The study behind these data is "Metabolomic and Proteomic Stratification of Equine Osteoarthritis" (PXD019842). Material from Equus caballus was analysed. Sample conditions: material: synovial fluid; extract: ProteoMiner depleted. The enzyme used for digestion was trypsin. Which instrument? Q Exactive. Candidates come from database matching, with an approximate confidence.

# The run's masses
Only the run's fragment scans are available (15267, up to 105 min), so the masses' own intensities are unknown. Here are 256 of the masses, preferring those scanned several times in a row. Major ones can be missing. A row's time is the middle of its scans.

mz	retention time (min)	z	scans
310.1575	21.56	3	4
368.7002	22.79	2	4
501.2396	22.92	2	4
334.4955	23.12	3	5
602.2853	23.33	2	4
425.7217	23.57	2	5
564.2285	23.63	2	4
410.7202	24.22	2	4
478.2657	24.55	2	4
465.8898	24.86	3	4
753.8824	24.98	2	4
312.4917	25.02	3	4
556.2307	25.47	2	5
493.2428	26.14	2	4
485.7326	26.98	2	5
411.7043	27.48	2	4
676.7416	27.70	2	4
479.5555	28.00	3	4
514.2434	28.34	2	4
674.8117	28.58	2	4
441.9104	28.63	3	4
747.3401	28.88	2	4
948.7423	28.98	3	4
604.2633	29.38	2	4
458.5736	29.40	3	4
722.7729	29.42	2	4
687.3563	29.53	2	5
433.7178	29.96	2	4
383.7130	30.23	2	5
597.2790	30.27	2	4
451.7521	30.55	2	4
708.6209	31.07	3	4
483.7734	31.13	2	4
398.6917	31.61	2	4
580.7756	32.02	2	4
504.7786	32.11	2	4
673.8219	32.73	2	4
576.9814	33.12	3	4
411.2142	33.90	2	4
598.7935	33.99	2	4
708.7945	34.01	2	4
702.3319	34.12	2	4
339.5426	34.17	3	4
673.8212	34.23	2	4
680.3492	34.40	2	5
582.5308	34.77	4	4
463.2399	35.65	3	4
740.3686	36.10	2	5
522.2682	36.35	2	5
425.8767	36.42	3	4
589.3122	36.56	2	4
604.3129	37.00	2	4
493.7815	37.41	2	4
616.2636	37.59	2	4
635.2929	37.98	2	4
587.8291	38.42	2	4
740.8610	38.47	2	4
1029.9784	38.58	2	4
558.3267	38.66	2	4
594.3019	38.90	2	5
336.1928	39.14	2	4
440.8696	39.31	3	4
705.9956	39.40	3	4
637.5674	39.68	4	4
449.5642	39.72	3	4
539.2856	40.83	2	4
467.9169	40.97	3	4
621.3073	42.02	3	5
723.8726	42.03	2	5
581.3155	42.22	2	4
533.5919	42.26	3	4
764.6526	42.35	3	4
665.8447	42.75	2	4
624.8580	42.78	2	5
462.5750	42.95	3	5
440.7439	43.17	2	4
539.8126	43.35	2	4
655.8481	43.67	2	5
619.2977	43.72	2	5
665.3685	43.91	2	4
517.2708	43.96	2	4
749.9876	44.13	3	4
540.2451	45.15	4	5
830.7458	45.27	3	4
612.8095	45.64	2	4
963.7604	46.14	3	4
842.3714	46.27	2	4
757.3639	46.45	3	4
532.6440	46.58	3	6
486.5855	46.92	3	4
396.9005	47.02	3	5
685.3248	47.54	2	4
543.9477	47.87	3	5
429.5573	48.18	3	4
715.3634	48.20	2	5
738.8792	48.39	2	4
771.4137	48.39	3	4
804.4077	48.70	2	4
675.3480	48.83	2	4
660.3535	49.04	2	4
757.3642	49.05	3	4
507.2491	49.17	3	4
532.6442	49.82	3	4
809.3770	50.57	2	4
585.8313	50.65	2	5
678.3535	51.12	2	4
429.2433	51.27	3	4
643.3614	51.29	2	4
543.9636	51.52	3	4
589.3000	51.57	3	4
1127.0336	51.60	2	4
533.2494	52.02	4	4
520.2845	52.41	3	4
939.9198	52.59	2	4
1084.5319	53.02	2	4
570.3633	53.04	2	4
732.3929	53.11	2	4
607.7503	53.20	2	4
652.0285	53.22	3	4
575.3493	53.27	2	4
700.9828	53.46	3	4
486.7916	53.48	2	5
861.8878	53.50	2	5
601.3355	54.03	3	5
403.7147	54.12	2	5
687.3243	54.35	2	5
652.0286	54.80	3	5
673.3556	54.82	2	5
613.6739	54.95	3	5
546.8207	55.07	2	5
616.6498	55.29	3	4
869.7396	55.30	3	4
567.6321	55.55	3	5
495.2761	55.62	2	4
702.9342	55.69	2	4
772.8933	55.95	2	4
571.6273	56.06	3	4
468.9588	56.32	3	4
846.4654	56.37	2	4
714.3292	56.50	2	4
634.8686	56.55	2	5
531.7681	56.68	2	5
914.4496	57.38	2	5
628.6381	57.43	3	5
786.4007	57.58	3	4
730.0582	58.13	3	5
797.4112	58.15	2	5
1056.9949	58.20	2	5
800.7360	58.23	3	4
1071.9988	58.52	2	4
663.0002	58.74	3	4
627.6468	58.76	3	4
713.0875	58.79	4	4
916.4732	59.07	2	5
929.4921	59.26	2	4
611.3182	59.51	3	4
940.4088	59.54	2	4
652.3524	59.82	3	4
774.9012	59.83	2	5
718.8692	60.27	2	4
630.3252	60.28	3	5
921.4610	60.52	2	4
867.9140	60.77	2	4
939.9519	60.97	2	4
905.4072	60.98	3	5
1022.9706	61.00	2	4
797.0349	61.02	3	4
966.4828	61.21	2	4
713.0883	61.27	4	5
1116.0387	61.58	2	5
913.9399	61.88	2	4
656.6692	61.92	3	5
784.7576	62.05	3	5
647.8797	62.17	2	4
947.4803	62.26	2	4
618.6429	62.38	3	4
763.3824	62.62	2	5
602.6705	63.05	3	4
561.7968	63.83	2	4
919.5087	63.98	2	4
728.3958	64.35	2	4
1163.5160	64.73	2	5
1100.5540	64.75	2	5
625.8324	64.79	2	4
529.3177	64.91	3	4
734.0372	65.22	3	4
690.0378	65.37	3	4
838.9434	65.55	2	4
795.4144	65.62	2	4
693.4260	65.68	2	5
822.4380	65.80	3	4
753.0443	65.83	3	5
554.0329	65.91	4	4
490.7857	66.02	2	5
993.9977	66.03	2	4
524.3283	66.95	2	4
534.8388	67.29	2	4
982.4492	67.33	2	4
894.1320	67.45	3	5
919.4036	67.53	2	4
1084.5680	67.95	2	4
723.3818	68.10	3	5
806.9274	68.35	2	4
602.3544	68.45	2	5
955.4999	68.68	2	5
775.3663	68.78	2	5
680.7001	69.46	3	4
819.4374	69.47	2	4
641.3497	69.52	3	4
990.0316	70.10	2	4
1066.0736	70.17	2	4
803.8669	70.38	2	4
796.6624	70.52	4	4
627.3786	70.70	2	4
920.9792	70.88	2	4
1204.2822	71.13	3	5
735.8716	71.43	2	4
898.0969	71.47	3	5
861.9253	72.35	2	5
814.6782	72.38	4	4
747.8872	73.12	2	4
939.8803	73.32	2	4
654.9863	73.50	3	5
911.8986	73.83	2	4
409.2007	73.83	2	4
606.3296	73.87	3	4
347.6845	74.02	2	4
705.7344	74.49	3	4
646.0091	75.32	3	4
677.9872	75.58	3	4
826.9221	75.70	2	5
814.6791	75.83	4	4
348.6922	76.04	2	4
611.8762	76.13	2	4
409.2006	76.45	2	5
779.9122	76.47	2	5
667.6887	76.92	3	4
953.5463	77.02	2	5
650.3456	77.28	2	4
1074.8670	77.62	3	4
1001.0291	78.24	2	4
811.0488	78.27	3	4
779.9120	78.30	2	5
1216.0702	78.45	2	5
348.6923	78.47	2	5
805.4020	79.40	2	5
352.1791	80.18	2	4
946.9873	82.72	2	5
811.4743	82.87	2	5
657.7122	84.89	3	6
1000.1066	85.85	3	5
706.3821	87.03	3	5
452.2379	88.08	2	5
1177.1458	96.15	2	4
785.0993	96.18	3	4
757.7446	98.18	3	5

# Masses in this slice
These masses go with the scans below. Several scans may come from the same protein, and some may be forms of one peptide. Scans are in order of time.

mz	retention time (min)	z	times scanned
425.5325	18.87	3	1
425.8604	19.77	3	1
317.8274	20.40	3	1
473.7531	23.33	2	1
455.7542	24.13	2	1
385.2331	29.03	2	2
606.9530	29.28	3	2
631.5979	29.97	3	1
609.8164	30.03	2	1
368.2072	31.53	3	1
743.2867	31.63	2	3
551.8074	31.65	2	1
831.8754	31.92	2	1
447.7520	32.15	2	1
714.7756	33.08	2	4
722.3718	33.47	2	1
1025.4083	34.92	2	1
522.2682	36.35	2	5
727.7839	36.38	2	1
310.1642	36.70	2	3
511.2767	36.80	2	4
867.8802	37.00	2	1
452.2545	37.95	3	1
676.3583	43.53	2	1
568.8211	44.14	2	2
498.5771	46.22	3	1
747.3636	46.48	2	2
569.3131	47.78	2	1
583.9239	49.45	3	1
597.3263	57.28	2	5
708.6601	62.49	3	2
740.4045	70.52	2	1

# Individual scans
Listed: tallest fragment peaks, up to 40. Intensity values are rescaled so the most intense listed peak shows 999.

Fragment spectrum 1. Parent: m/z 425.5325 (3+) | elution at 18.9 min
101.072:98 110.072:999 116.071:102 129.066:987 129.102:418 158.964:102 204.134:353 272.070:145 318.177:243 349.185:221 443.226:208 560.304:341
Best hit: QC(cam)TSTHLENGK
Estimated confidence: 0.99
Source protein: a variant or close relative of Complement factor H (CFH, F7E3H8)
Matched peaks:
101.072  a1
110.072  Imm-H
129.102  y1-H2O
204.134  y2
272.070  b2-NH3
318.177  y3
349.185  y6++
443.226  y8++
560.304  y5

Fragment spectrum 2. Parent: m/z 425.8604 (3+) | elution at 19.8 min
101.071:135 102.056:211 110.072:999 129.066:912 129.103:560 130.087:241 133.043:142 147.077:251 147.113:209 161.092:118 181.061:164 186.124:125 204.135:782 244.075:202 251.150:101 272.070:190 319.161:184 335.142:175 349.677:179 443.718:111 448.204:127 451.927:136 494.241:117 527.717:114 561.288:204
Relative to scan 1, the neutral mass is about 0.98 Da heavier. Shared peaks include that scan's y2. Moved by the same mass, divided by the ion's charge: scan 1's y3 to 319.161, y5 to 561.288, y6++ to 349.677, y8++ to 443.718.
Best hit: QC(cam)TSTHLEN(deam)GK
Estimated confidence: 0.99
Source protein: a variant or close relative of Complement factor H (CFH, F7E3H8)
Matched peaks:
101.071  a1
102.056  Imm-E
110.072  Imm-H
129.103  y1-H2O
130.087  y1-NH3
133.043  Imm-C(cam)
147.113  y1
186.124  y2-H2O
204.135  y2
251.150  internal-HL
272.070  b2-NH3
319.161  y3
349.677  y6++
443.718  y8++
448.204  y4
494.241  y9++
527.717  b9-H2O++
561.288  y5

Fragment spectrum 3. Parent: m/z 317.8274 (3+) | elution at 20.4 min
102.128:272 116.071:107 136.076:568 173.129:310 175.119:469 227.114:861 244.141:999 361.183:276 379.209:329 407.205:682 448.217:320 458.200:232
Best hit: SRYPSGER
Estimated confidence: 0.99
Source protein: Complement factor H (CFH, F6ZQ77)
Matched peaks:
136.076  Imm-Y
175.119  y1
227.114  b2-NH3
244.141  b2
361.183  y3
379.209  a3
407.205  b3
448.217  y4

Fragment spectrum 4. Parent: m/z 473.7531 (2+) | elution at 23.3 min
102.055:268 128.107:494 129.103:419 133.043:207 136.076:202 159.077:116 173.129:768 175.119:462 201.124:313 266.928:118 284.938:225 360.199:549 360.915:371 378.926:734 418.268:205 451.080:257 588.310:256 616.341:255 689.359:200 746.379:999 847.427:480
Best hit: VTGTLDANR
Estimated confidence: 0.99
Source protein: Fascin (FSCN1, A0A3Q2LLZ6)
Matched peaks:
159.077  internal-TG
173.129  a2
175.119  y1
201.124  b2
360.199  y3
588.310  y5
689.359  y6
746.379  y7
847.427  y8

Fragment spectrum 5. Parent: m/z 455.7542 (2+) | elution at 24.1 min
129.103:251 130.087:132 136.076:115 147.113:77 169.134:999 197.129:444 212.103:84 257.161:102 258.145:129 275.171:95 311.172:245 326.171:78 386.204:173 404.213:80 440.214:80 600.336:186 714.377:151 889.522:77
Best hit: PVNPVEQK
Estimated confidence: 0.99
Source protein: Complement C1r subcomponent (C1R, F6Z5L1)
Matched peaks:
129.103  y1-H2O
130.087  y1-NH3
147.113  y1
169.134  a2
197.129  b2
212.103  internal-NP
257.161  y2-H2O
258.145  y2-NH3
275.171  y2
311.172  b3
326.171  internal-PVE
386.204  y3-H2O
404.213  y3
440.214  internal-NPVE
600.336  y5
714.377  y6

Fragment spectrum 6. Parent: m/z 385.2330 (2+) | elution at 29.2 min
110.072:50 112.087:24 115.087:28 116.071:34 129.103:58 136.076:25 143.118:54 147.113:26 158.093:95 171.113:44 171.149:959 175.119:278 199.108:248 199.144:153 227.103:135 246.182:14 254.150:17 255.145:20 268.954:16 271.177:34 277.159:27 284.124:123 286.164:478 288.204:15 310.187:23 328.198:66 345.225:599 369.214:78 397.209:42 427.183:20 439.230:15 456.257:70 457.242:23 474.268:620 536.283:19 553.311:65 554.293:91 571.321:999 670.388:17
Best hit: VVPEGIR
Estimated confidence: 0.99
Source protein: Complement C3 (C3, A0A9L0RG95)
Matched peaks:
112.087  Imm-R-NH3
143.118  internal-GI-CO
158.093  y1-NH3
171.113  internal-GI
171.149  a2
175.119  y1
199.108  internal-PE-CO
199.144  b2
227.103  internal-PE
271.177  y2-NH3
277.159  y5-H2O++
284.124  internal-PEG
286.164  y5++
288.204  y2
328.198  y3-NH3
345.225  y3
397.209  internal-PEGI
456.257  y4-H2O
457.242  y4-NH3
474.268  y4
553.311  y5-H2O
554.293  y5-NH3
571.321  y5
670.388  y6

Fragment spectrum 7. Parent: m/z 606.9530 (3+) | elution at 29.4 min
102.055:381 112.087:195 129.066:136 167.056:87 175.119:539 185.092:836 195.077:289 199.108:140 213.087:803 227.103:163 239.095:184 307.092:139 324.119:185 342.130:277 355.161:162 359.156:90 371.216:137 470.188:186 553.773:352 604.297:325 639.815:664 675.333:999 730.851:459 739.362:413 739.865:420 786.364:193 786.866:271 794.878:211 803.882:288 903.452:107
Best hit: DPEQAATGEC(cam)TATVGRR
Estimated confidence: 0.90
Source protein: Thiol proteinase inhibitor (KNG1, A0A5F5PUE2)
Matched peaks:
102.055  Imm-E
112.087  Imm-R-NH3
175.119  y1
185.092  a2
195.077  b2-H2O
199.108  internal-PE-CO
213.087  b2
227.103  internal-PE
324.119  b3-H2O
342.130  b3
355.161  internal-PEQ
359.156  internal-ATGE
371.216  y3-NH3
470.188  b4
553.773  y10++
604.297  y11++
639.815  y12++
675.333  y13++
730.851  y14-NH3++
739.362  y14++
739.865  y14++ iso1
794.878  y15-H2O++
803.882  y15++
903.452  y8-NH3

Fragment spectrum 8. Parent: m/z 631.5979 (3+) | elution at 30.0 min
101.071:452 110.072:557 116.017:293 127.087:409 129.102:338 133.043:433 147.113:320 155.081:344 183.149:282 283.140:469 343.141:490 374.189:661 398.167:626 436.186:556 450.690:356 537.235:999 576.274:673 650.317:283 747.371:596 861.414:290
Best hit: PGQDSC(cam)QGDSGGPLTC(cam)EK
Estimated confidence: 0.99
Source protein: Factor VII-activating protease (HABP2, A0A5F5PJC3)
Matched peaks:
101.071  Imm-Q
127.087  a2
129.102  y1-H2O
133.043  Imm-C(cam)
147.113  y1
155.081  b2
283.140  b3
374.189  y6++
398.167  b4
436.186  y3
537.235  y4
650.317  y5
747.371  y6
861.414  y8

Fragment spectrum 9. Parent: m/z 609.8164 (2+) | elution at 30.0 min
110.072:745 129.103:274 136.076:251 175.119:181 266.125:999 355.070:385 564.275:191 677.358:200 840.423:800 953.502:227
Best hit: AGHIYISGSASR
Estimated confidence: 0.90
Source protein: Vitronectin (VTN, F6V881)
Matched peaks:
110.072  Imm-H
136.076  Imm-Y
175.119  y1
266.125  b3
564.275  y6
677.358  y7
840.423  y8
953.502  y9

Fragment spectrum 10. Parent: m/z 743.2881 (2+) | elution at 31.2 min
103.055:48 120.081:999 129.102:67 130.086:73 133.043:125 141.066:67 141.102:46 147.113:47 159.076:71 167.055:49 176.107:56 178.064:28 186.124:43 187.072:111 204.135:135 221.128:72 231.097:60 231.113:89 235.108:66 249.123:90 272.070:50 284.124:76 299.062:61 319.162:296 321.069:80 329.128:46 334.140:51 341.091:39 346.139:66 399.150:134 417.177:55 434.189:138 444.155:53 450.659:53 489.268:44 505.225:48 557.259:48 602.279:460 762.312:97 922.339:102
Best hit: ADFTEC(cam)C(cam)PADD(cam)K
Estimated confidence: 0.70
Source protein: Albumin (ALB, P35747), if the peptide is right
Matched peaks:
120.081  Imm-F
129.102  y1-H2O
130.086  y1-NH3
133.043  Imm-C(cam)
147.113  y1
159.076  a2
187.072  b2
221.128  internal-FT-CO
231.097  internal-TE
231.113  internal-FT-H2O
249.123  internal-FT
284.124  internal-PAD
319.162  y2
321.069  internal-C(cam)C(cam)
329.128  internal-C(cam)PA
334.140  b3
417.177  b4-H2O
434.189  y3
444.155  internal-C(cam)PAD
505.225  y4
602.279  y5
762.312  y6
922.339  y7

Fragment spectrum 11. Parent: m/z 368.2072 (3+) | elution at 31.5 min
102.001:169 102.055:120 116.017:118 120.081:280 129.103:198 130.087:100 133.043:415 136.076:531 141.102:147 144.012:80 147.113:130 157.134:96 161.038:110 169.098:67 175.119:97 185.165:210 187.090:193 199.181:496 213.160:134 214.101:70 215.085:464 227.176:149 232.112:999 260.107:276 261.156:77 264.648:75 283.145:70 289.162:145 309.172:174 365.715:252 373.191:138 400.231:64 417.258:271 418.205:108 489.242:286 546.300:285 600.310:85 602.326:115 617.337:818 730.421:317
Best hit: C(cam)VLLAENRK
Estimated confidence: 0.99
Source protein: Plasminogen (PLG, A0A9L0SQ87)
Matched peaks:
102.055  Imm-E
129.103  y1-H2O
130.087  y1-NH3
133.043  a1
147.113  y1
185.165  internal-VL-CO
199.181  internal-LL-CO
213.160  internal-VL
227.176  internal-LL
232.112  a2
260.107  b2
264.648  y4-H2O++
309.172  y5++
365.715  y6++
373.191  b3
400.231  y3-NH3
417.258  y3
546.300  y4
600.310  y5-NH3
617.337  y5
730.421  y6

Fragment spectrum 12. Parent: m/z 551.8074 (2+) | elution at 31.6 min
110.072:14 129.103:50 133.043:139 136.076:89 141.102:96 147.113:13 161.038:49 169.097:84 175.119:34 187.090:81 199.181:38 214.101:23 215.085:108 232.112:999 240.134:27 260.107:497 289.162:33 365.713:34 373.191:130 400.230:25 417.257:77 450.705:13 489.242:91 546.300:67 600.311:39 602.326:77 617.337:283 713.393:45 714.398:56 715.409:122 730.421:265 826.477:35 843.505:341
The same neutral mass as scan 11, at another charge and at about the same time. Recurring here: that scan's b2, b3, y1, y3, y4, y5, y6 and y6++.
Best hit: C(cam)VLLAENRK
Estimated confidence: 0.99
Source protein: Plasminogen (PLG, A0A9L0SQ87)
Matched peaks:
129.103  y1-H2O
133.043  a1
147.113  y1
232.112  a2
260.107  b2
365.713  y6++
373.191  b3
400.230  y3-NH3
417.257  y3
546.300  y4
600.311  y5-NH3
617.337  y5
713.393  y6-NH3
730.421  y6
826.477  y7-NH3
843.505  y7

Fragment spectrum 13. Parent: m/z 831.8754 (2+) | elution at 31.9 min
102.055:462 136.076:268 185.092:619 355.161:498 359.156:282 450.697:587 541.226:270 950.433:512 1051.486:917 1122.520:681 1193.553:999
Best hit: DPEQAATGEC(cam)TATVGR
Estimated confidence: 0.90
Source protein: Thiol proteinase inhibitor (KNG1, A0A5F5PUE2)
Matched peaks:
102.055  Imm-E
185.092  a2
355.161  internal-PEQ
359.156  internal-ATGE
541.226  b5
950.433  y9
1051.486  y10
1122.520  y11
1193.553  y12

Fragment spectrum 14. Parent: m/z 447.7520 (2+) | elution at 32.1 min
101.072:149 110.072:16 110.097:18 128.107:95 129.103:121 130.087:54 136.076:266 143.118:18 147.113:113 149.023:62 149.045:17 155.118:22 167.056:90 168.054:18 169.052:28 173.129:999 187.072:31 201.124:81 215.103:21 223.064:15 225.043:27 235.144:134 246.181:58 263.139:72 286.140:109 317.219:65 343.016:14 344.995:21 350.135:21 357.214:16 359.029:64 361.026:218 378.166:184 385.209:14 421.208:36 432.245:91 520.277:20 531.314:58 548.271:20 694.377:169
Best hit: TVYVDAVK
Estimated confidence: 0.99
Source protein: Apolipoprotein A-I (APOA1, A0A9L0RR06)
Matched peaks:
129.103  y1-H2O
130.087  y1-NH3
136.076  Imm-Y
147.113  y1
173.129  a2
187.072  internal-DA
201.124  b2
215.103  internal-VD
235.144  internal-VY-CO
246.181  y2
263.139  internal-VY
286.140  internal-VDA
317.219  y3
378.166  internal-YVD
385.209  internal-VDAV
432.245  y4
531.314  y5
694.377  y6

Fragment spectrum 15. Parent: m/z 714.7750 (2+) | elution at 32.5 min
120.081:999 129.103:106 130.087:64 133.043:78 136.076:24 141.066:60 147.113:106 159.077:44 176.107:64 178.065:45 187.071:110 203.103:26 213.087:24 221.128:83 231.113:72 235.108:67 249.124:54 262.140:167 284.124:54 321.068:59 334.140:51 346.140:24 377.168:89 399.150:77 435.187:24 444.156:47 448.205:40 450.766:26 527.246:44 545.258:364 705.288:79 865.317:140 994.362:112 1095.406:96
Best hit: ADFTEC(cam)C(cam)PADDK
Estimated confidence: 0.99
Source protein: Albumin (ALB, P35747)
Matched peaks:
120.081  Imm-F
129.103  y1-H2O
130.087  y1-NH3
133.043  Imm-C(cam)
147.113  y1
159.077  a2
187.071  b2
221.128  internal-FT-CO
231.113  internal-FT-H2O
249.124  internal-FT
262.140  y2
284.124  internal-PAD
321.068  internal-C(cam)C(cam)
334.140  b3
377.168  y3
399.150  internal-PADD
435.187  b4
444.156  internal-C(cam)PAD
448.205  y4
527.246  y5-H2O
545.258  y5
705.288  y6
865.317  y7
994.362  y8
1095.406  y9

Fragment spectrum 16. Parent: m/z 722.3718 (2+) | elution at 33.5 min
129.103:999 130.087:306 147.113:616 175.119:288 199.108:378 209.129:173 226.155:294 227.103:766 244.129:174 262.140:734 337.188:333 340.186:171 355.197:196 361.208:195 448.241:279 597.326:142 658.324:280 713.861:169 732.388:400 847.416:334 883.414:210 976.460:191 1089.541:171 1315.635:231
Best hit: KPEIEN(deam)GNLSVDK
Estimated confidence: 0.98
Source protein: Sushi domain-containing protein (LOC106783161, F6YWC0)
Matched peaks:
129.103  y1-H2O
130.087  y1-NH3
147.113  y1
199.108  internal-PE-CO
209.129  b2-NH3
226.155  b2
227.103  internal-PE
244.129  y2-H2O
262.140  y2
337.188  b3-H2O
340.186  internal-PEI
355.197  b3
361.208  y3
448.241  y4
597.326  b5
658.324  y12++
713.861  precursor-NH3++
732.388  y7
847.416  y8
883.414  b8
976.460  y9
1089.541  y10
1315.635  y12

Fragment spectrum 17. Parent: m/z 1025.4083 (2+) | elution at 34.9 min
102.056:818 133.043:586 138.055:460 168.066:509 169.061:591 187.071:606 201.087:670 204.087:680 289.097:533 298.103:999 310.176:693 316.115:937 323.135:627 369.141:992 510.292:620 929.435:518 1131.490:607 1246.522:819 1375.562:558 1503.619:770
Best hit: EGEAC(cam)GAEDSDTC(cam)GTSLYK
Estimated confidence: 0.99
Source protein: Fibulin-2 (FBLN2, F6YCN2)
Matched peaks:
102.056  a1
133.043  Imm-C(cam)
169.061  b2-H2O
187.071  b2
201.087  internal-EA
289.097  internal-AC(cam)G
298.103  b3-H2O
310.176  y2
316.115  b3
369.141  b4-H2O
510.292  y4
929.435  y8
1131.490  y10
1246.522  y11
1375.562  y12
1503.619  y14

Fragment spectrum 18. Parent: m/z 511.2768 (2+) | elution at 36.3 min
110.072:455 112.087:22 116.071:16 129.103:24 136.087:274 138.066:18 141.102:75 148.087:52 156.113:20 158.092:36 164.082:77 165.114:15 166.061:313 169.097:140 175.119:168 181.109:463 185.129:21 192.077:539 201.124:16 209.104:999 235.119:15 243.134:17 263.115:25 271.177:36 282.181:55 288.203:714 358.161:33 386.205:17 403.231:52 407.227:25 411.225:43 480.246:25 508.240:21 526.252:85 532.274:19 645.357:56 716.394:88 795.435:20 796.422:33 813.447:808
Best hit: AHPALEDLR
Estimated confidence: 0.99
Source protein: Apolipoprotein A-I (APOA1, A0A9L0RR06)
Matched peaks:
110.072  Imm-H
112.087  Imm-R-NH3
141.102  internal-PA-CO
158.092  y1-NH3
169.097  internal-PA
175.119  y1
181.109  a2
185.129  internal-AL
209.104  b2
235.119  internal-HP
243.134  internal-LE
271.177  y2-NH3
282.181  internal-PAL
288.203  y2
358.161  internal-LED
386.205  y3-NH3
403.231  y3
407.227  y7++
411.225  internal-PALE
526.252  internal-PALED
532.274  y4
645.357  y5
716.394  y6
795.435  y7-H2O
796.422  y7-NH3
813.447  y7

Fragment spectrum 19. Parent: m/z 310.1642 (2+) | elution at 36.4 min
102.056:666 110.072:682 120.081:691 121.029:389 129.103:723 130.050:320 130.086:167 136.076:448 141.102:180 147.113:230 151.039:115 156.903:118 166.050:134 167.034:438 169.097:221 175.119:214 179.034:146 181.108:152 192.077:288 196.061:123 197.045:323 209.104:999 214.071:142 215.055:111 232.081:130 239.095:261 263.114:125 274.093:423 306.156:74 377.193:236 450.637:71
Best hit: no reliable match

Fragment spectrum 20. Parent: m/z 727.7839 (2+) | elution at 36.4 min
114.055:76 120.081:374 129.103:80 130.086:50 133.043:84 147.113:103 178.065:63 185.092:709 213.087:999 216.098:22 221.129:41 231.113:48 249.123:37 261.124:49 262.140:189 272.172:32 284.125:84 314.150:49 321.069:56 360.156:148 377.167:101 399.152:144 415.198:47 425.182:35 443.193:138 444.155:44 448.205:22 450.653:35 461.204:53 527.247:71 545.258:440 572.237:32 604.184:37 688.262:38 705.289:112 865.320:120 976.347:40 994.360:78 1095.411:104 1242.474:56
Compared with scan 15, the neutral mass is about 26.02 Da heavier. Shared peaks include that scan's y2, y3, y4, y5, y6, y7, y8 and y9. Shifted by that mass: scan 15's b2 to 213.087, b3 to 360.156, b4 to 461.204.
Best hit: (+26)-ADFTEC(cam)C(cam)PADDK
Estimated confidence: 0.85
Source protein: Albumin (ALB, P35747)
Matched peaks:
120.081  Imm-F
129.103  y1-H2O
130.086  y1-NH3
133.043  Imm-C(cam)
147.113  y1
185.092  a2
213.087  b2
221.129  internal-FT-CO
231.113  internal-FT-H2O
249.123  internal-FT
262.140  y2
284.125  internal-PAD
321.069  internal-C(cam)C(cam)
360.156  b3
377.167  y3
399.152  internal-PADD
443.193  b4-H2O
444.155  internal-C(cam)PAD
448.205  y4
461.204  b4
527.247  y5-H2O
545.258  y5
572.237  b5-H2O
688.262  y6-NH3
705.289  y6
865.320  y7
976.347  y8-H2O
994.360  y8
1095.411  y9
1242.474  y10

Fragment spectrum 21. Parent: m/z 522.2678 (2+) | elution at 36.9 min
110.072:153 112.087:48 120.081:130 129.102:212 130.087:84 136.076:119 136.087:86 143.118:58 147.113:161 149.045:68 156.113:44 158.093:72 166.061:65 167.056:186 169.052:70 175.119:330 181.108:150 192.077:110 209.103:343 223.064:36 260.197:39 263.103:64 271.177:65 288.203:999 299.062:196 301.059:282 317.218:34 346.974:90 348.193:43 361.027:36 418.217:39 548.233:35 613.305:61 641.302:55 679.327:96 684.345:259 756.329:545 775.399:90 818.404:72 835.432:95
Against scan 18, the neutral mass is about 21.98 Da heavier. Recurring here: scan 18's b2, y1 and y2. Moved by the same mass, divided by the ion's charge: scan 18's y7 to 835.432, y7++ to 418.217.
Best hit: AHPALEDLR, carrying a sodium ion in place of a proton (+21.982 Da) at an undetermined site
Estimated confidence: 0.90
Source protein: Apolipoprotein A-I (APOA1, A0A9L0RR06)
Matched peaks:
110.072  Imm-H
112.087  Imm-R-NH3
158.093  y1-NH3
175.119  y1
181.108  a2
209.103  b2
271.177  y2-NH3
288.203  y2
418.217  y7++
548.233  internal-PALE(na)D
613.305  a6
641.302  b6
756.329  b7
818.404  y7-NH3
835.432  y7

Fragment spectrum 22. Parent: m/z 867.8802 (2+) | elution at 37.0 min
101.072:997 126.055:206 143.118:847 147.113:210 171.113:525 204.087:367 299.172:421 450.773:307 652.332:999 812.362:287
Best hit: GLQYEC(cam)TAC(cam)PSGTYK
Estimated confidence: 0.90
Source protein: Sushi, von Willebrand factor type A, EGF and pentraxin domain-containing protein 1 (SVEP1, F6Z058)
Matched peaks:
101.072  Imm-Q
143.118  a2
147.113  y1
171.113  b2
299.172  b3
652.332  y6
812.362  y7

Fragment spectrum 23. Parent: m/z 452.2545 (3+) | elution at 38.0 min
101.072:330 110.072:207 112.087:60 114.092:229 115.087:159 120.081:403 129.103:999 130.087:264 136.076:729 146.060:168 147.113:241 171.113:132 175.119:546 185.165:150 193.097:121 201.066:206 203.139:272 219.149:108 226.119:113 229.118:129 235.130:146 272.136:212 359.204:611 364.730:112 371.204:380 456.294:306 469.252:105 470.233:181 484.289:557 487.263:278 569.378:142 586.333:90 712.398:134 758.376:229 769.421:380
Best hit: RDVLLN(deam)GVQPSR
Estimated confidence: 0.99
Source protein: Complement C3 (C3, A0A9L0RG95)
Matched peaks:
101.072  Imm-Q
112.087  Imm-R-NH3
175.119  y1
226.119  internal-QP
229.118  internal-LN(deam)
235.130  y4-H2O++
272.136  b2
359.204  y3
371.204  b3
456.294  a4
469.252  y4-H2O
470.233  y4-NH3
484.289  b4
487.263  y4
586.333  y5
712.398  b6
758.376  y7
769.421  b7

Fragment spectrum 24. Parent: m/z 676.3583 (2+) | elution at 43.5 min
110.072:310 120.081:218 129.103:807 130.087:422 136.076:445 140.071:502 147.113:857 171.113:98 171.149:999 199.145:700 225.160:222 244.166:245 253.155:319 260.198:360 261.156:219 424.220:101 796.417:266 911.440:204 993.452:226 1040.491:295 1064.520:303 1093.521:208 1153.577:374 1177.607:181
Best hit: VVIEDGTGEAVLK + a sodium ion in place of a proton (+21.982 Da) (site open)
Estimated confidence: 0.90
Source protein: Complement C3 (C3, A0A9L0RG95)
Matched peaks:
129.103  y1-H2O
130.087  y1-NH3
147.113  y1
171.113  internal-AV
171.149  a2
199.145  b2
260.198  y2
796.417  y8
911.440  y9
993.452  b10
1040.491  y10
1153.577  y11

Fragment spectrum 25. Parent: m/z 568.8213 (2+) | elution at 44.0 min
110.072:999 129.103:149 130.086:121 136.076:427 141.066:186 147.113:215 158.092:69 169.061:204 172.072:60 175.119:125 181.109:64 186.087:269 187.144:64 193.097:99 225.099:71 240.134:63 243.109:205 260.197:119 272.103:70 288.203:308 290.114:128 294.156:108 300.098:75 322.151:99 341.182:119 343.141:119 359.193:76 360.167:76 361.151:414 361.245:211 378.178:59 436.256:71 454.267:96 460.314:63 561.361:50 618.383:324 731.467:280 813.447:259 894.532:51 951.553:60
Best hit: ANGYLGTVTIK
Estimated confidence: 0.99
Source protein: Complement C3 (C3, A0A9L0RG95)
Matched peaks:
129.103  y1-H2O
130.086  y1-NH3
136.076  Imm-Y
147.113  y1
158.092  a2
169.061  b2-NH3
172.072  internal-NG
186.087  b2
225.099  b3-H2O
243.109  b3
260.197  y2
359.193  internal-GTVT
361.245  y3
460.314  y4
561.361  y5
618.383  y6
731.467  y7
894.532  y8
951.553  y9

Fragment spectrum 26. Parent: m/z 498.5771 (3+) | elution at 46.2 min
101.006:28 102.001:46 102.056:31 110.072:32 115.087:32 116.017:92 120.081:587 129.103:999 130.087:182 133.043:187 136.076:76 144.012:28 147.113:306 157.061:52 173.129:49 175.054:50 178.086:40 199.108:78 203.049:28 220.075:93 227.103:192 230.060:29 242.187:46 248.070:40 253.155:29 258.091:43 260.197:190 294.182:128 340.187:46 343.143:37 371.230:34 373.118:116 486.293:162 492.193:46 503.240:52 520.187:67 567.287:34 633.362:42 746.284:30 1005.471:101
Best hit: C(cam)SLKPC(cam)DFPEIK
Estimated confidence: 0.99
Source protein: Complement factor H (CFH, F7E3H8)
Matched peaks:
102.056  Imm-E
120.081  Imm-F
129.103  y1-H2O
130.087  y1-NH3
133.043  a1
147.113  y1
199.108  internal-PE-CO
220.075  a2
227.103  internal-PE
230.060  b2-H2O
242.187  y2-H2O
248.070  b2
258.091  internal-PC(cam)
260.197  y2
340.187  internal-PEI
343.143  b3-H2O
371.230  y3-H2O
373.118  internal-PC(cam)D
486.293  y4
503.240  y8++
520.187  internal-PC(cam)DF
567.287  y9++
633.362  y5
746.284  internal-PC(cam)DFPE
1005.471  y8

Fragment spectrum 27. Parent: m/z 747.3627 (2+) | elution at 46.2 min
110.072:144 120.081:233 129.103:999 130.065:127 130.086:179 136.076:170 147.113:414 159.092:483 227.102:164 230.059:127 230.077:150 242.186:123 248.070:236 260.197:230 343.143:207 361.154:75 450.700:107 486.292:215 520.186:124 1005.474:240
Same neutral mass as scan 26, in a different charge state and at about the same time. The peaks in common include scan 26's b2, y1, y2, y4 and y8.
Best hit: C(cam)SLKPC(cam)DFPEIK
Estimated confidence: 0.99
Source protein: Complement factor H (CFH, F7E3H8)
Matched peaks:
120.081  Imm-F
129.103  y1-H2O
130.086  y1-NH3
147.113  y1
227.102  internal-PE
230.059  b2-H2O
242.186  y2-H2O
248.070  b2
260.197  y2
343.143  b3-H2O
361.154  b3
486.292  y4
520.186  internal-PC(cam)DF
1005.474  y8

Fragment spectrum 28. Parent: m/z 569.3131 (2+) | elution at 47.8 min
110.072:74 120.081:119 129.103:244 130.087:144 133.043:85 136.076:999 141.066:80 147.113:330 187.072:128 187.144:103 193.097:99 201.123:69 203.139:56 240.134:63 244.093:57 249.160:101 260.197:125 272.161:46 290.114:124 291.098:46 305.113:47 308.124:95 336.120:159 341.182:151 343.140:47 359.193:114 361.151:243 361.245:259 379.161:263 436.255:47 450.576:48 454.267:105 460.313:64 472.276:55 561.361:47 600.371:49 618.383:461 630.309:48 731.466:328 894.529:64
Relative to scan 25, this peptide measures about 0.98 Da heavier. The peaks in common include that scan's y1, y2, y3, y4, y5, y6, y7 and y8. Moved by the same mass: that scan's b2 to 187.072, b3 to 244.093.
Best hit: AN(deam)GYLGTVTIK
Estimated confidence: 0.98
Source protein: Complement C3 (C3, A0A9L0RG95)
Matched peaks:
129.103  y1-H2O
130.087  y1-NH3
136.076  Imm-Y
147.113  y1
187.072  b2
201.123  internal-TV
244.093  b3
260.197  y2
272.161  internal-LGT
336.120  internal-N(deam)GY
359.193  internal-GTVT
361.245  y3
460.313  y4
561.361  y5
600.371  y6-H2O
618.383  y6
731.466  y7
894.529  y8

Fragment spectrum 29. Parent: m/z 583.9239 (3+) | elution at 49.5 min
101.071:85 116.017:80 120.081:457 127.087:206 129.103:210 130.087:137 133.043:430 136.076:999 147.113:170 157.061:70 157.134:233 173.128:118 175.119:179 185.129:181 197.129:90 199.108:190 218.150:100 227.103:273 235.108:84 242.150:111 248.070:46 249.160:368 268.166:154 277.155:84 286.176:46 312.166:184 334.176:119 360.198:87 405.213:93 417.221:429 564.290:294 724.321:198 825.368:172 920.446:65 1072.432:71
Best hit: unassigned

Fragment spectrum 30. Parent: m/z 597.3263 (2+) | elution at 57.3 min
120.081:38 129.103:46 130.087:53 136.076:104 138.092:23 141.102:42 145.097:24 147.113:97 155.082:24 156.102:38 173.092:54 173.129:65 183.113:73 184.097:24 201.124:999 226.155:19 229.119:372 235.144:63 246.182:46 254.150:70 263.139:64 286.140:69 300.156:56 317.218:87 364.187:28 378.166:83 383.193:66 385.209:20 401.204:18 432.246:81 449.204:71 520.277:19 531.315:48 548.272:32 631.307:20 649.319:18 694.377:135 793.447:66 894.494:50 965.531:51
Relative to scan 14, the neutral mass is about 299.15 Da heavier. Recurring here: scan 14's y1, y2, y3, y4, y5 and y6.
Best hit: DLATVYVDAVK
Estimated confidence: 0.99
Source protein: Apolipoprotein A-I (APOA1, A0A9L0RR06)
Matched peaks:
129.103  y1-H2O
130.087  y1-NH3
136.076  Imm-Y
145.097  internal-AT-CO
147.113  y1
155.082  internal-AT-H2O
173.092  internal-AT
201.124  a2
229.119  b2
235.144  internal-VY-CO
246.182  y2
263.139  internal-VY
286.140  internal-VDA
300.156  b3
317.218  y3
364.187  internal-TVY
378.166  internal-YVD
383.193  b4-H2O
385.209  internal-VDAV
401.204  b4
432.246  y4
449.204  internal-YVDA
531.315  y5
694.377  y6
793.447  y7
894.494  y8
965.531  y9

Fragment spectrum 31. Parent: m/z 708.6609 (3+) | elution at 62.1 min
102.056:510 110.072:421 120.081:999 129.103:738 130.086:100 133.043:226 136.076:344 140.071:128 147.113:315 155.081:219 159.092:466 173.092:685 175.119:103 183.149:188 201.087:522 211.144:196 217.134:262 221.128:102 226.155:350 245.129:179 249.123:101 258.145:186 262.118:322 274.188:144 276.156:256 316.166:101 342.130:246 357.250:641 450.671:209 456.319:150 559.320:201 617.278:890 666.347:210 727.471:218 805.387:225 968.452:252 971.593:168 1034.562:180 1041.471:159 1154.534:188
Best hit: unidentified

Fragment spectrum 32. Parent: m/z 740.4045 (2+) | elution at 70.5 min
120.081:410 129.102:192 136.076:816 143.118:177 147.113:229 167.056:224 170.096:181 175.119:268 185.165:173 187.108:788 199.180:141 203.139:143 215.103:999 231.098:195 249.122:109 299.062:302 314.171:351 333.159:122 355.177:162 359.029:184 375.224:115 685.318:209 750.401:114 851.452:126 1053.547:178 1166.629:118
Best hit: DVVLTTTFLDDIK
Estimated confidence: 0.99
Source protein: Complement component C9 (C9, P48770)
Matched peaks:
120.081  Imm-F
129.102  y1-H2O
147.113  y1
187.108  a2
215.103  b2
249.122  internal-TF
314.171  b3
375.224  y3
750.401  y6
851.452  y7
1053.547  y9
1166.629  y10

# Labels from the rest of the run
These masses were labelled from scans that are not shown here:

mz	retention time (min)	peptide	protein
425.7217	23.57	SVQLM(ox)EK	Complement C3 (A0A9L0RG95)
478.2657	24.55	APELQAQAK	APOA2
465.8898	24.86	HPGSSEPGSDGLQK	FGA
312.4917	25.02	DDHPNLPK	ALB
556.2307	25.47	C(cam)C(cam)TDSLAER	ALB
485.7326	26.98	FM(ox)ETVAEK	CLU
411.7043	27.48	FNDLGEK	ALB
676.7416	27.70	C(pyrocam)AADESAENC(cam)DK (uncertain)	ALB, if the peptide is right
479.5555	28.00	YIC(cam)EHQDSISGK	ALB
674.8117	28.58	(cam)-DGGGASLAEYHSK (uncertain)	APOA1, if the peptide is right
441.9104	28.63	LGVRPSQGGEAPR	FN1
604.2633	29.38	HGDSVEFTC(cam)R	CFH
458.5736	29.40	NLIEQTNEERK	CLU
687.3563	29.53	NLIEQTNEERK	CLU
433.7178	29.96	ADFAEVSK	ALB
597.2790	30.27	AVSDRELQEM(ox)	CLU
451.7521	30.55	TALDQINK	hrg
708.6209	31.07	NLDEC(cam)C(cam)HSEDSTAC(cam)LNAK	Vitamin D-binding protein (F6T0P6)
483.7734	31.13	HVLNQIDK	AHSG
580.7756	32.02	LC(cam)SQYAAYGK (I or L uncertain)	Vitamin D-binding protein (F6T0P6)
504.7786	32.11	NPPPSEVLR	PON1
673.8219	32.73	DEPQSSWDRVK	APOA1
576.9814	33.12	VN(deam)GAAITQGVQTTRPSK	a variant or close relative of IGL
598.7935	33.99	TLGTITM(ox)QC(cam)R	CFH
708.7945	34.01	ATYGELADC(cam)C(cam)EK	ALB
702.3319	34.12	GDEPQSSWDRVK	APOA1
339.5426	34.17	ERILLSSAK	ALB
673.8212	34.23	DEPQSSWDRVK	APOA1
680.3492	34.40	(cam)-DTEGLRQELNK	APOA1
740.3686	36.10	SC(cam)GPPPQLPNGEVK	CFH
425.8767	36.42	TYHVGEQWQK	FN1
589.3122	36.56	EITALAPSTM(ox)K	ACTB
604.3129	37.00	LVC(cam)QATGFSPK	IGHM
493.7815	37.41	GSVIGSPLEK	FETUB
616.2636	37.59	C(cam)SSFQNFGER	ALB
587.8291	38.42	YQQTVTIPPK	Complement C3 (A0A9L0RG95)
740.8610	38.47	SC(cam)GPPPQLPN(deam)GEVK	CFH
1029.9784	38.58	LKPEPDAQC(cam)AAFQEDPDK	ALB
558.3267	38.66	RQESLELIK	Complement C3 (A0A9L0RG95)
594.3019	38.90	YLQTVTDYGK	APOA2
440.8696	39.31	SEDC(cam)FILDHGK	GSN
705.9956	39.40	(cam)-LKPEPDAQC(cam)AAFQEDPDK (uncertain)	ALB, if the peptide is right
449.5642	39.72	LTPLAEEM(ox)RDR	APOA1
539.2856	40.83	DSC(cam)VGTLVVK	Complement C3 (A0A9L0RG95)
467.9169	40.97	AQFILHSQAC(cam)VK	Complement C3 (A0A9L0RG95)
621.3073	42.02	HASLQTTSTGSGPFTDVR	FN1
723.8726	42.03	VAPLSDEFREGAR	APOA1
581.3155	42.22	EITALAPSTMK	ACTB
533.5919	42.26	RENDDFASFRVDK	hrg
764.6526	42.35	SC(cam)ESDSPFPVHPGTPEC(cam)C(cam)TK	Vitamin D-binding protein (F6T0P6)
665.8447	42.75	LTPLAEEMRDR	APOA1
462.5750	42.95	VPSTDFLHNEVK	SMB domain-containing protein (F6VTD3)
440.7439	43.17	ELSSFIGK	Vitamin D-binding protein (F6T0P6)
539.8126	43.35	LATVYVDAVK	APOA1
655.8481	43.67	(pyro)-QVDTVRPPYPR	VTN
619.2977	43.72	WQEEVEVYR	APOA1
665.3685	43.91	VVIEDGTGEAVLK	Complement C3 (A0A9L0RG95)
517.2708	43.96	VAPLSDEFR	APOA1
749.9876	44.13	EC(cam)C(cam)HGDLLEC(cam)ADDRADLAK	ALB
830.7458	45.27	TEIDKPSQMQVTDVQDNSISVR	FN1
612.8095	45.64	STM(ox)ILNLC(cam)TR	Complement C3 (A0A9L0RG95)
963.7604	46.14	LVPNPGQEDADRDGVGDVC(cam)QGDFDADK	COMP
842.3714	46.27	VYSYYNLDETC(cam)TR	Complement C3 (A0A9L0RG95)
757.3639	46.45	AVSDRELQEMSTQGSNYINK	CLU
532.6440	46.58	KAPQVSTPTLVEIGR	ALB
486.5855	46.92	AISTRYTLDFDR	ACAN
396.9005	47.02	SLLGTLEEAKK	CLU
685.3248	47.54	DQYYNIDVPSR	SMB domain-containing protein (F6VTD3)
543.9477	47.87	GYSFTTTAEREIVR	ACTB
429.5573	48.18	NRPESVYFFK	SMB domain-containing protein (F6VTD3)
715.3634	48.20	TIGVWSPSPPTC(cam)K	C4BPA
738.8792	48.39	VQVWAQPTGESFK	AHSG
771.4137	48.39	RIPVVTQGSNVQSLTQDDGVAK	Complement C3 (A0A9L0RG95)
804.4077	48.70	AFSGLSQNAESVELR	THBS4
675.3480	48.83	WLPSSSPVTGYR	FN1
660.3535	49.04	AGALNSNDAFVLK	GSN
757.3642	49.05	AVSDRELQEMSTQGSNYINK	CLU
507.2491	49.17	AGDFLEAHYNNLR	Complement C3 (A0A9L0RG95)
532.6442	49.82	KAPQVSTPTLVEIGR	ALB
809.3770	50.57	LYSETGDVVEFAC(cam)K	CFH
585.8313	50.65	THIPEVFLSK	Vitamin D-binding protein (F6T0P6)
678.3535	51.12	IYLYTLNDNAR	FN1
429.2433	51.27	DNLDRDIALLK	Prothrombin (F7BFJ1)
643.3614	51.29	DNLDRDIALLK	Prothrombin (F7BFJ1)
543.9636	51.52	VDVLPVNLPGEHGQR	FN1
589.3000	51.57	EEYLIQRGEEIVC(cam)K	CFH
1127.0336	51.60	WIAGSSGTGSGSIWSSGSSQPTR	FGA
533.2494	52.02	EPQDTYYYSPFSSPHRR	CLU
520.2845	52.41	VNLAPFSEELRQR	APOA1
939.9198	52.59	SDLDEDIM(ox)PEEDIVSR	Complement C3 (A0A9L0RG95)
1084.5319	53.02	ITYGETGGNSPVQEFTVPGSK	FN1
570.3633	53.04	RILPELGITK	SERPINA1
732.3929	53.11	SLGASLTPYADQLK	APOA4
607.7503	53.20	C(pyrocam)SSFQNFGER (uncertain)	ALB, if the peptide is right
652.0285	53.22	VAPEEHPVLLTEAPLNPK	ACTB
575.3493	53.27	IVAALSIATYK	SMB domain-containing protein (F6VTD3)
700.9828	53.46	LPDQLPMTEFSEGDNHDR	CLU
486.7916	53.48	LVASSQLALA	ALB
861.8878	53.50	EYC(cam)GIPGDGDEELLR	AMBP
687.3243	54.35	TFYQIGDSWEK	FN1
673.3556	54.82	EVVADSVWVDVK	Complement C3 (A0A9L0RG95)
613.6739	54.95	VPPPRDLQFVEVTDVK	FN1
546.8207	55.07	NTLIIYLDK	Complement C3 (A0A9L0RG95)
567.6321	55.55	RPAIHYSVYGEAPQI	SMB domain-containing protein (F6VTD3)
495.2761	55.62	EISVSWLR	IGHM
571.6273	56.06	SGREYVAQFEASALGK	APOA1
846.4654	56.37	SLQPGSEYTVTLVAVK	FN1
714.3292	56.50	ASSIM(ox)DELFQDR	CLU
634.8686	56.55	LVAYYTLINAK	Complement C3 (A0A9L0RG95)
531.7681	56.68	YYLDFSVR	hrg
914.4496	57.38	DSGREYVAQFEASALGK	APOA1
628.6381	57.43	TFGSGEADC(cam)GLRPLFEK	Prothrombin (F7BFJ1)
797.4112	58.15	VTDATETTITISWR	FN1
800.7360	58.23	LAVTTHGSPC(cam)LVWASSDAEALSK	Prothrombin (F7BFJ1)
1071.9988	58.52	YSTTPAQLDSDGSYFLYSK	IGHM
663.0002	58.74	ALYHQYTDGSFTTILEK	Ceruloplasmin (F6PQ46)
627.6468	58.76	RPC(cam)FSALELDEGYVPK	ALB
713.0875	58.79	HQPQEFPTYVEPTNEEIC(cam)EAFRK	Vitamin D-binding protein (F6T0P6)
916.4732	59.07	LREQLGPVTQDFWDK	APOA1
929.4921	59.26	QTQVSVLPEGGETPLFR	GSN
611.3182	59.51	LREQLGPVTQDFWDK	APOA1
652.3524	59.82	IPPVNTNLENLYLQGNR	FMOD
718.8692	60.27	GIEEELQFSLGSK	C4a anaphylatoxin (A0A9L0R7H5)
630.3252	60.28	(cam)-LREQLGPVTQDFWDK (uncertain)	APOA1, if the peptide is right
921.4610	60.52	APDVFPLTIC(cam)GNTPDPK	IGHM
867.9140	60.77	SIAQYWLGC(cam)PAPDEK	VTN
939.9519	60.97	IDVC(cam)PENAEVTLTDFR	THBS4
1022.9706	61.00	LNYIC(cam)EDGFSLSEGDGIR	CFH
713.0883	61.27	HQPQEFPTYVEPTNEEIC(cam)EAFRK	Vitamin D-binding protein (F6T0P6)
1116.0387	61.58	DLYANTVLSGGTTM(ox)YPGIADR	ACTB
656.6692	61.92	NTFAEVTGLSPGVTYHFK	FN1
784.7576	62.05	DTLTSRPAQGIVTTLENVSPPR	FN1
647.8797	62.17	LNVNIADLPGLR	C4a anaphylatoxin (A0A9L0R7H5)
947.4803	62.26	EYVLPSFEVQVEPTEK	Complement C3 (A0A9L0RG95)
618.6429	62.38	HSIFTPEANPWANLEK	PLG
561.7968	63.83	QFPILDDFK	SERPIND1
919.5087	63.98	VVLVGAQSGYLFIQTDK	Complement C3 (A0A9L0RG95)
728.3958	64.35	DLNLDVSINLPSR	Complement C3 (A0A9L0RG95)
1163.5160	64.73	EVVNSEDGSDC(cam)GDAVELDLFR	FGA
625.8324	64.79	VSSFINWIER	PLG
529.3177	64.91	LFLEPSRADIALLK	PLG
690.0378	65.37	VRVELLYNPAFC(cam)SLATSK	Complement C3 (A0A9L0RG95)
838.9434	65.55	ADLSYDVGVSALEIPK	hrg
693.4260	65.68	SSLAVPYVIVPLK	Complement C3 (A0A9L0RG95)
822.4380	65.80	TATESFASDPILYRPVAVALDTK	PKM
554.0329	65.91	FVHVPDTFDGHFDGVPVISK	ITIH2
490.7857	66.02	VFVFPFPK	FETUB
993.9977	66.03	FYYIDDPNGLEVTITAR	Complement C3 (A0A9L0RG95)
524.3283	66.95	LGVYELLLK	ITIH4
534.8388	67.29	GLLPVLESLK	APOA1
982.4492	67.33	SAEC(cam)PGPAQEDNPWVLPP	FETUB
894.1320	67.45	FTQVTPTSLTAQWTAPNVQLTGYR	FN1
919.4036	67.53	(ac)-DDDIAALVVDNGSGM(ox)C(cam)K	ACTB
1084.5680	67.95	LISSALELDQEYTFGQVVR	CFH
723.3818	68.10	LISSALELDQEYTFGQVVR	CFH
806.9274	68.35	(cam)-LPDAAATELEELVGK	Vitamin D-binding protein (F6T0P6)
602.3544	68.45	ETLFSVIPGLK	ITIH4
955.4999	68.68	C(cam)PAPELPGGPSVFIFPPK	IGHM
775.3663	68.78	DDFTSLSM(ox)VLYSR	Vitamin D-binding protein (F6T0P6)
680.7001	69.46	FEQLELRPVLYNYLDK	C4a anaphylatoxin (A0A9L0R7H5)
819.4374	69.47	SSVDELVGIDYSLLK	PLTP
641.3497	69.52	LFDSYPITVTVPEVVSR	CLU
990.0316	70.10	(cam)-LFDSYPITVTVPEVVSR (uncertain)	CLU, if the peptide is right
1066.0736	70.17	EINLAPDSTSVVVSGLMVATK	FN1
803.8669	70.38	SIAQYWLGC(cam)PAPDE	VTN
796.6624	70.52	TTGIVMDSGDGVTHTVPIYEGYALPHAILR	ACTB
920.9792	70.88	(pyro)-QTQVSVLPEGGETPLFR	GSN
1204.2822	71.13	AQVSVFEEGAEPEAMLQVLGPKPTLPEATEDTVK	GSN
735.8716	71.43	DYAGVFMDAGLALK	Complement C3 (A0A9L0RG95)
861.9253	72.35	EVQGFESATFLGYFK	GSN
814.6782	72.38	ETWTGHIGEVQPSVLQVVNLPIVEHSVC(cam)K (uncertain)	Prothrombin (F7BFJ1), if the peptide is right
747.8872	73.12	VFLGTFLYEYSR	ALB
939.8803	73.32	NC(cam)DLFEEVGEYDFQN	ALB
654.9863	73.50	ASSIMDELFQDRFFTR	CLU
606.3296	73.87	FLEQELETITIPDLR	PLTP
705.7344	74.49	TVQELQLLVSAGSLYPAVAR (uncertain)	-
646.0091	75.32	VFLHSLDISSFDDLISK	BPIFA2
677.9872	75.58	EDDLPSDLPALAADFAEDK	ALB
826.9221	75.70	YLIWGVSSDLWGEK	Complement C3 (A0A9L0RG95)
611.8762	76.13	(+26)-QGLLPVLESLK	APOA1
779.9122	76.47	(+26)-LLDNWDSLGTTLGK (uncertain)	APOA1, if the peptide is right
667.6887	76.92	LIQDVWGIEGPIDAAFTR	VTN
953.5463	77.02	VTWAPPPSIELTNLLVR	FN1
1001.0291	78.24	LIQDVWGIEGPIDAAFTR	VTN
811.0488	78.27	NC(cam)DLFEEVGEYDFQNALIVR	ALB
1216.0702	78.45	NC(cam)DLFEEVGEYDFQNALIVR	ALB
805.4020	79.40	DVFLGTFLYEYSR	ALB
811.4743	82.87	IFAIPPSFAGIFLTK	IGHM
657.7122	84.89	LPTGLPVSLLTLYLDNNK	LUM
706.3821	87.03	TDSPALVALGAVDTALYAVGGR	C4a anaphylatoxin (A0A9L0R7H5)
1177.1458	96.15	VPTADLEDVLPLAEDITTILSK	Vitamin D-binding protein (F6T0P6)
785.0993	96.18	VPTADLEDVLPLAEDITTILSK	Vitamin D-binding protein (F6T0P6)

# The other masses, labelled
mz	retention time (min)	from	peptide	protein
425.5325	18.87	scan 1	QC(cam)TSTHLENGK	a variant or close relative of CFH
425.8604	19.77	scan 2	QC(cam)TSTHLEN(deam)GK	a variant or close relative of CFH
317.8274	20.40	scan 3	SRYPSGER	CFH
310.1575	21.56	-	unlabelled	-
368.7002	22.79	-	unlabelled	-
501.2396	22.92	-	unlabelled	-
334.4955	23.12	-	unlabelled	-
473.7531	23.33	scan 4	VTGTLDANR	FSCN1
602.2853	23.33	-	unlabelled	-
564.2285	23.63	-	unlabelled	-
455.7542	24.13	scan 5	PVNPVEQK	C1R
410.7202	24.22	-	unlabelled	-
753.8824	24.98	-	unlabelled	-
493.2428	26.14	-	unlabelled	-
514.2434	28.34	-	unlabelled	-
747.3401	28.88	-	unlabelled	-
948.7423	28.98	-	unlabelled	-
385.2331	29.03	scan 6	VVPEGIR	Complement C3 (A0A9L0RG95)
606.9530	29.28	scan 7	DPEQAATGEC(cam)TATVGRR	KNG1
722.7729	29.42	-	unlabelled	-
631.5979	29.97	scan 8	PGQDSC(cam)QGDSGGPLTC(cam)EK	HABP2
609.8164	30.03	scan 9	AGHIYISGSASR	VTN
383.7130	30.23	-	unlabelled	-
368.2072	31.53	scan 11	C(cam)VLLAENRK	PLG
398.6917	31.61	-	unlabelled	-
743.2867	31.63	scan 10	ADFTEC(cam)C(cam)PADD(cam)K (uncertain)	ALB, if the peptide is right
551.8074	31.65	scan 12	C(cam)VLLAENRK	PLG
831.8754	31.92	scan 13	DPEQAATGEC(cam)TATVGR	KNG1
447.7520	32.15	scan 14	TVYVDAVK	APOA1
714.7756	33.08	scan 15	ADFTEC(cam)C(cam)PADDK	ALB
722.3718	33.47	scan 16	KPEIEN(deam)GNLSVDK	Sushi domain-containing protein (F6YWC0)
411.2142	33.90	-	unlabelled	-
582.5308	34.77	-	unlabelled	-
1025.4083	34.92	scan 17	EGEAC(cam)GAEDSDTC(cam)GTSLYK	FBLN2
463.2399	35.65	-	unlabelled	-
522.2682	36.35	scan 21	AHPALEDLR + a sodium ion in place of a proton (+21.982 Da) (site open)	APOA1
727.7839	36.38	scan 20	(+26)-ADFTEC(cam)C(cam)PADDK	ALB
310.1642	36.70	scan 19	unlabelled	-
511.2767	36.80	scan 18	AHPALEDLR	APOA1
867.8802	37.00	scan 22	GLQYEC(cam)TAC(cam)PSGTYK	SVEP1
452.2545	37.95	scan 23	RDVLLN(deam)GVQPSR	Complement C3 (A0A9L0RG95)
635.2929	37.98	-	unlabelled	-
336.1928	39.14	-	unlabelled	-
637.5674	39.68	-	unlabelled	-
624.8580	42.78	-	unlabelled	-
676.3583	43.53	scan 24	VVIEDGTGEAVLK + a sodium ion in place of a proton (+21.982 Da) (site open)	Complement C3 (A0A9L0RG95)
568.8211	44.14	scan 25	ANGYLGTVTIK	Complement C3 (A0A9L0RG95)
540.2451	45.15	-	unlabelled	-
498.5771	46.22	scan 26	C(cam)SLKPC(cam)DFPEIK	CFH
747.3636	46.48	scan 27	C(cam)SLKPC(cam)DFPEIK	CFH
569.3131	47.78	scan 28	AN(deam)GYLGTVTIK	Complement C3 (A0A9L0RG95)
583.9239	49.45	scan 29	unlabelled	-
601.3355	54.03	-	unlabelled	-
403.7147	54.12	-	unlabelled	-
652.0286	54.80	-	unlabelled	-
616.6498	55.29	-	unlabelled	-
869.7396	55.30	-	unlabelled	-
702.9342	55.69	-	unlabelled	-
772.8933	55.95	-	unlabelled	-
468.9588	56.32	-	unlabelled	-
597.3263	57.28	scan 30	DLATVYVDAVK	APOA1
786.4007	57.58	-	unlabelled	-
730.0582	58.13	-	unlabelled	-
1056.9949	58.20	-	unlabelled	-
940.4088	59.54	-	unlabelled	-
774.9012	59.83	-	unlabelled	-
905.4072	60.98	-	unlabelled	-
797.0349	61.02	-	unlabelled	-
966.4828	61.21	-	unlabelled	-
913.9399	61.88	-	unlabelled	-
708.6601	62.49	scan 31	unlabelled	-
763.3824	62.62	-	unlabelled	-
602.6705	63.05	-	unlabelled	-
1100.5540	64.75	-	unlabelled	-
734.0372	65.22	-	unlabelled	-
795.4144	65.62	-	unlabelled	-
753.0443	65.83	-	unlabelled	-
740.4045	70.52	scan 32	DVVLTTTFLDDIK	C9
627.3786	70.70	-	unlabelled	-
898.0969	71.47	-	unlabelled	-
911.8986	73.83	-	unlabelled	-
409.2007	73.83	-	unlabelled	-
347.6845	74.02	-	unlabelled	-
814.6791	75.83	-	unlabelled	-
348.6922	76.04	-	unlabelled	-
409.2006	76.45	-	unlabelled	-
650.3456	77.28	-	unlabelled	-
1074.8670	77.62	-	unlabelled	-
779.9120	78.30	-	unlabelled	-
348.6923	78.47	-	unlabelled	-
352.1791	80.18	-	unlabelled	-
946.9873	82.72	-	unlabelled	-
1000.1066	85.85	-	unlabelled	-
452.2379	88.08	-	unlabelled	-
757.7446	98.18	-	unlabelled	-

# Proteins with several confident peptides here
- Scans 1, 2, 26 and 27: 2 peptides of Complement factor H (CFH, F7E3H8) or of its close relatives.
- Scans 6, 23, 24, 25 and 28: 4 peptides of Complement C3 (C3, A0A9L0RG95). These scans cover residues 153-163, 364-388 and 1004-1010 of its 1736 residues.
- Scans 7 and 13: 2 peptides of Thiol proteinase inhibitor (KNG1, A0A5F5PUE2). These scans cover residues 97-113 of its 653 residues.
- Scans 14, 18, 21 and 30: 3 peptides of Apolipoprotein A-I (APOA1, A0A9L0RR06). These scans cover residues 36-46 and 215-223 of its 251 residues.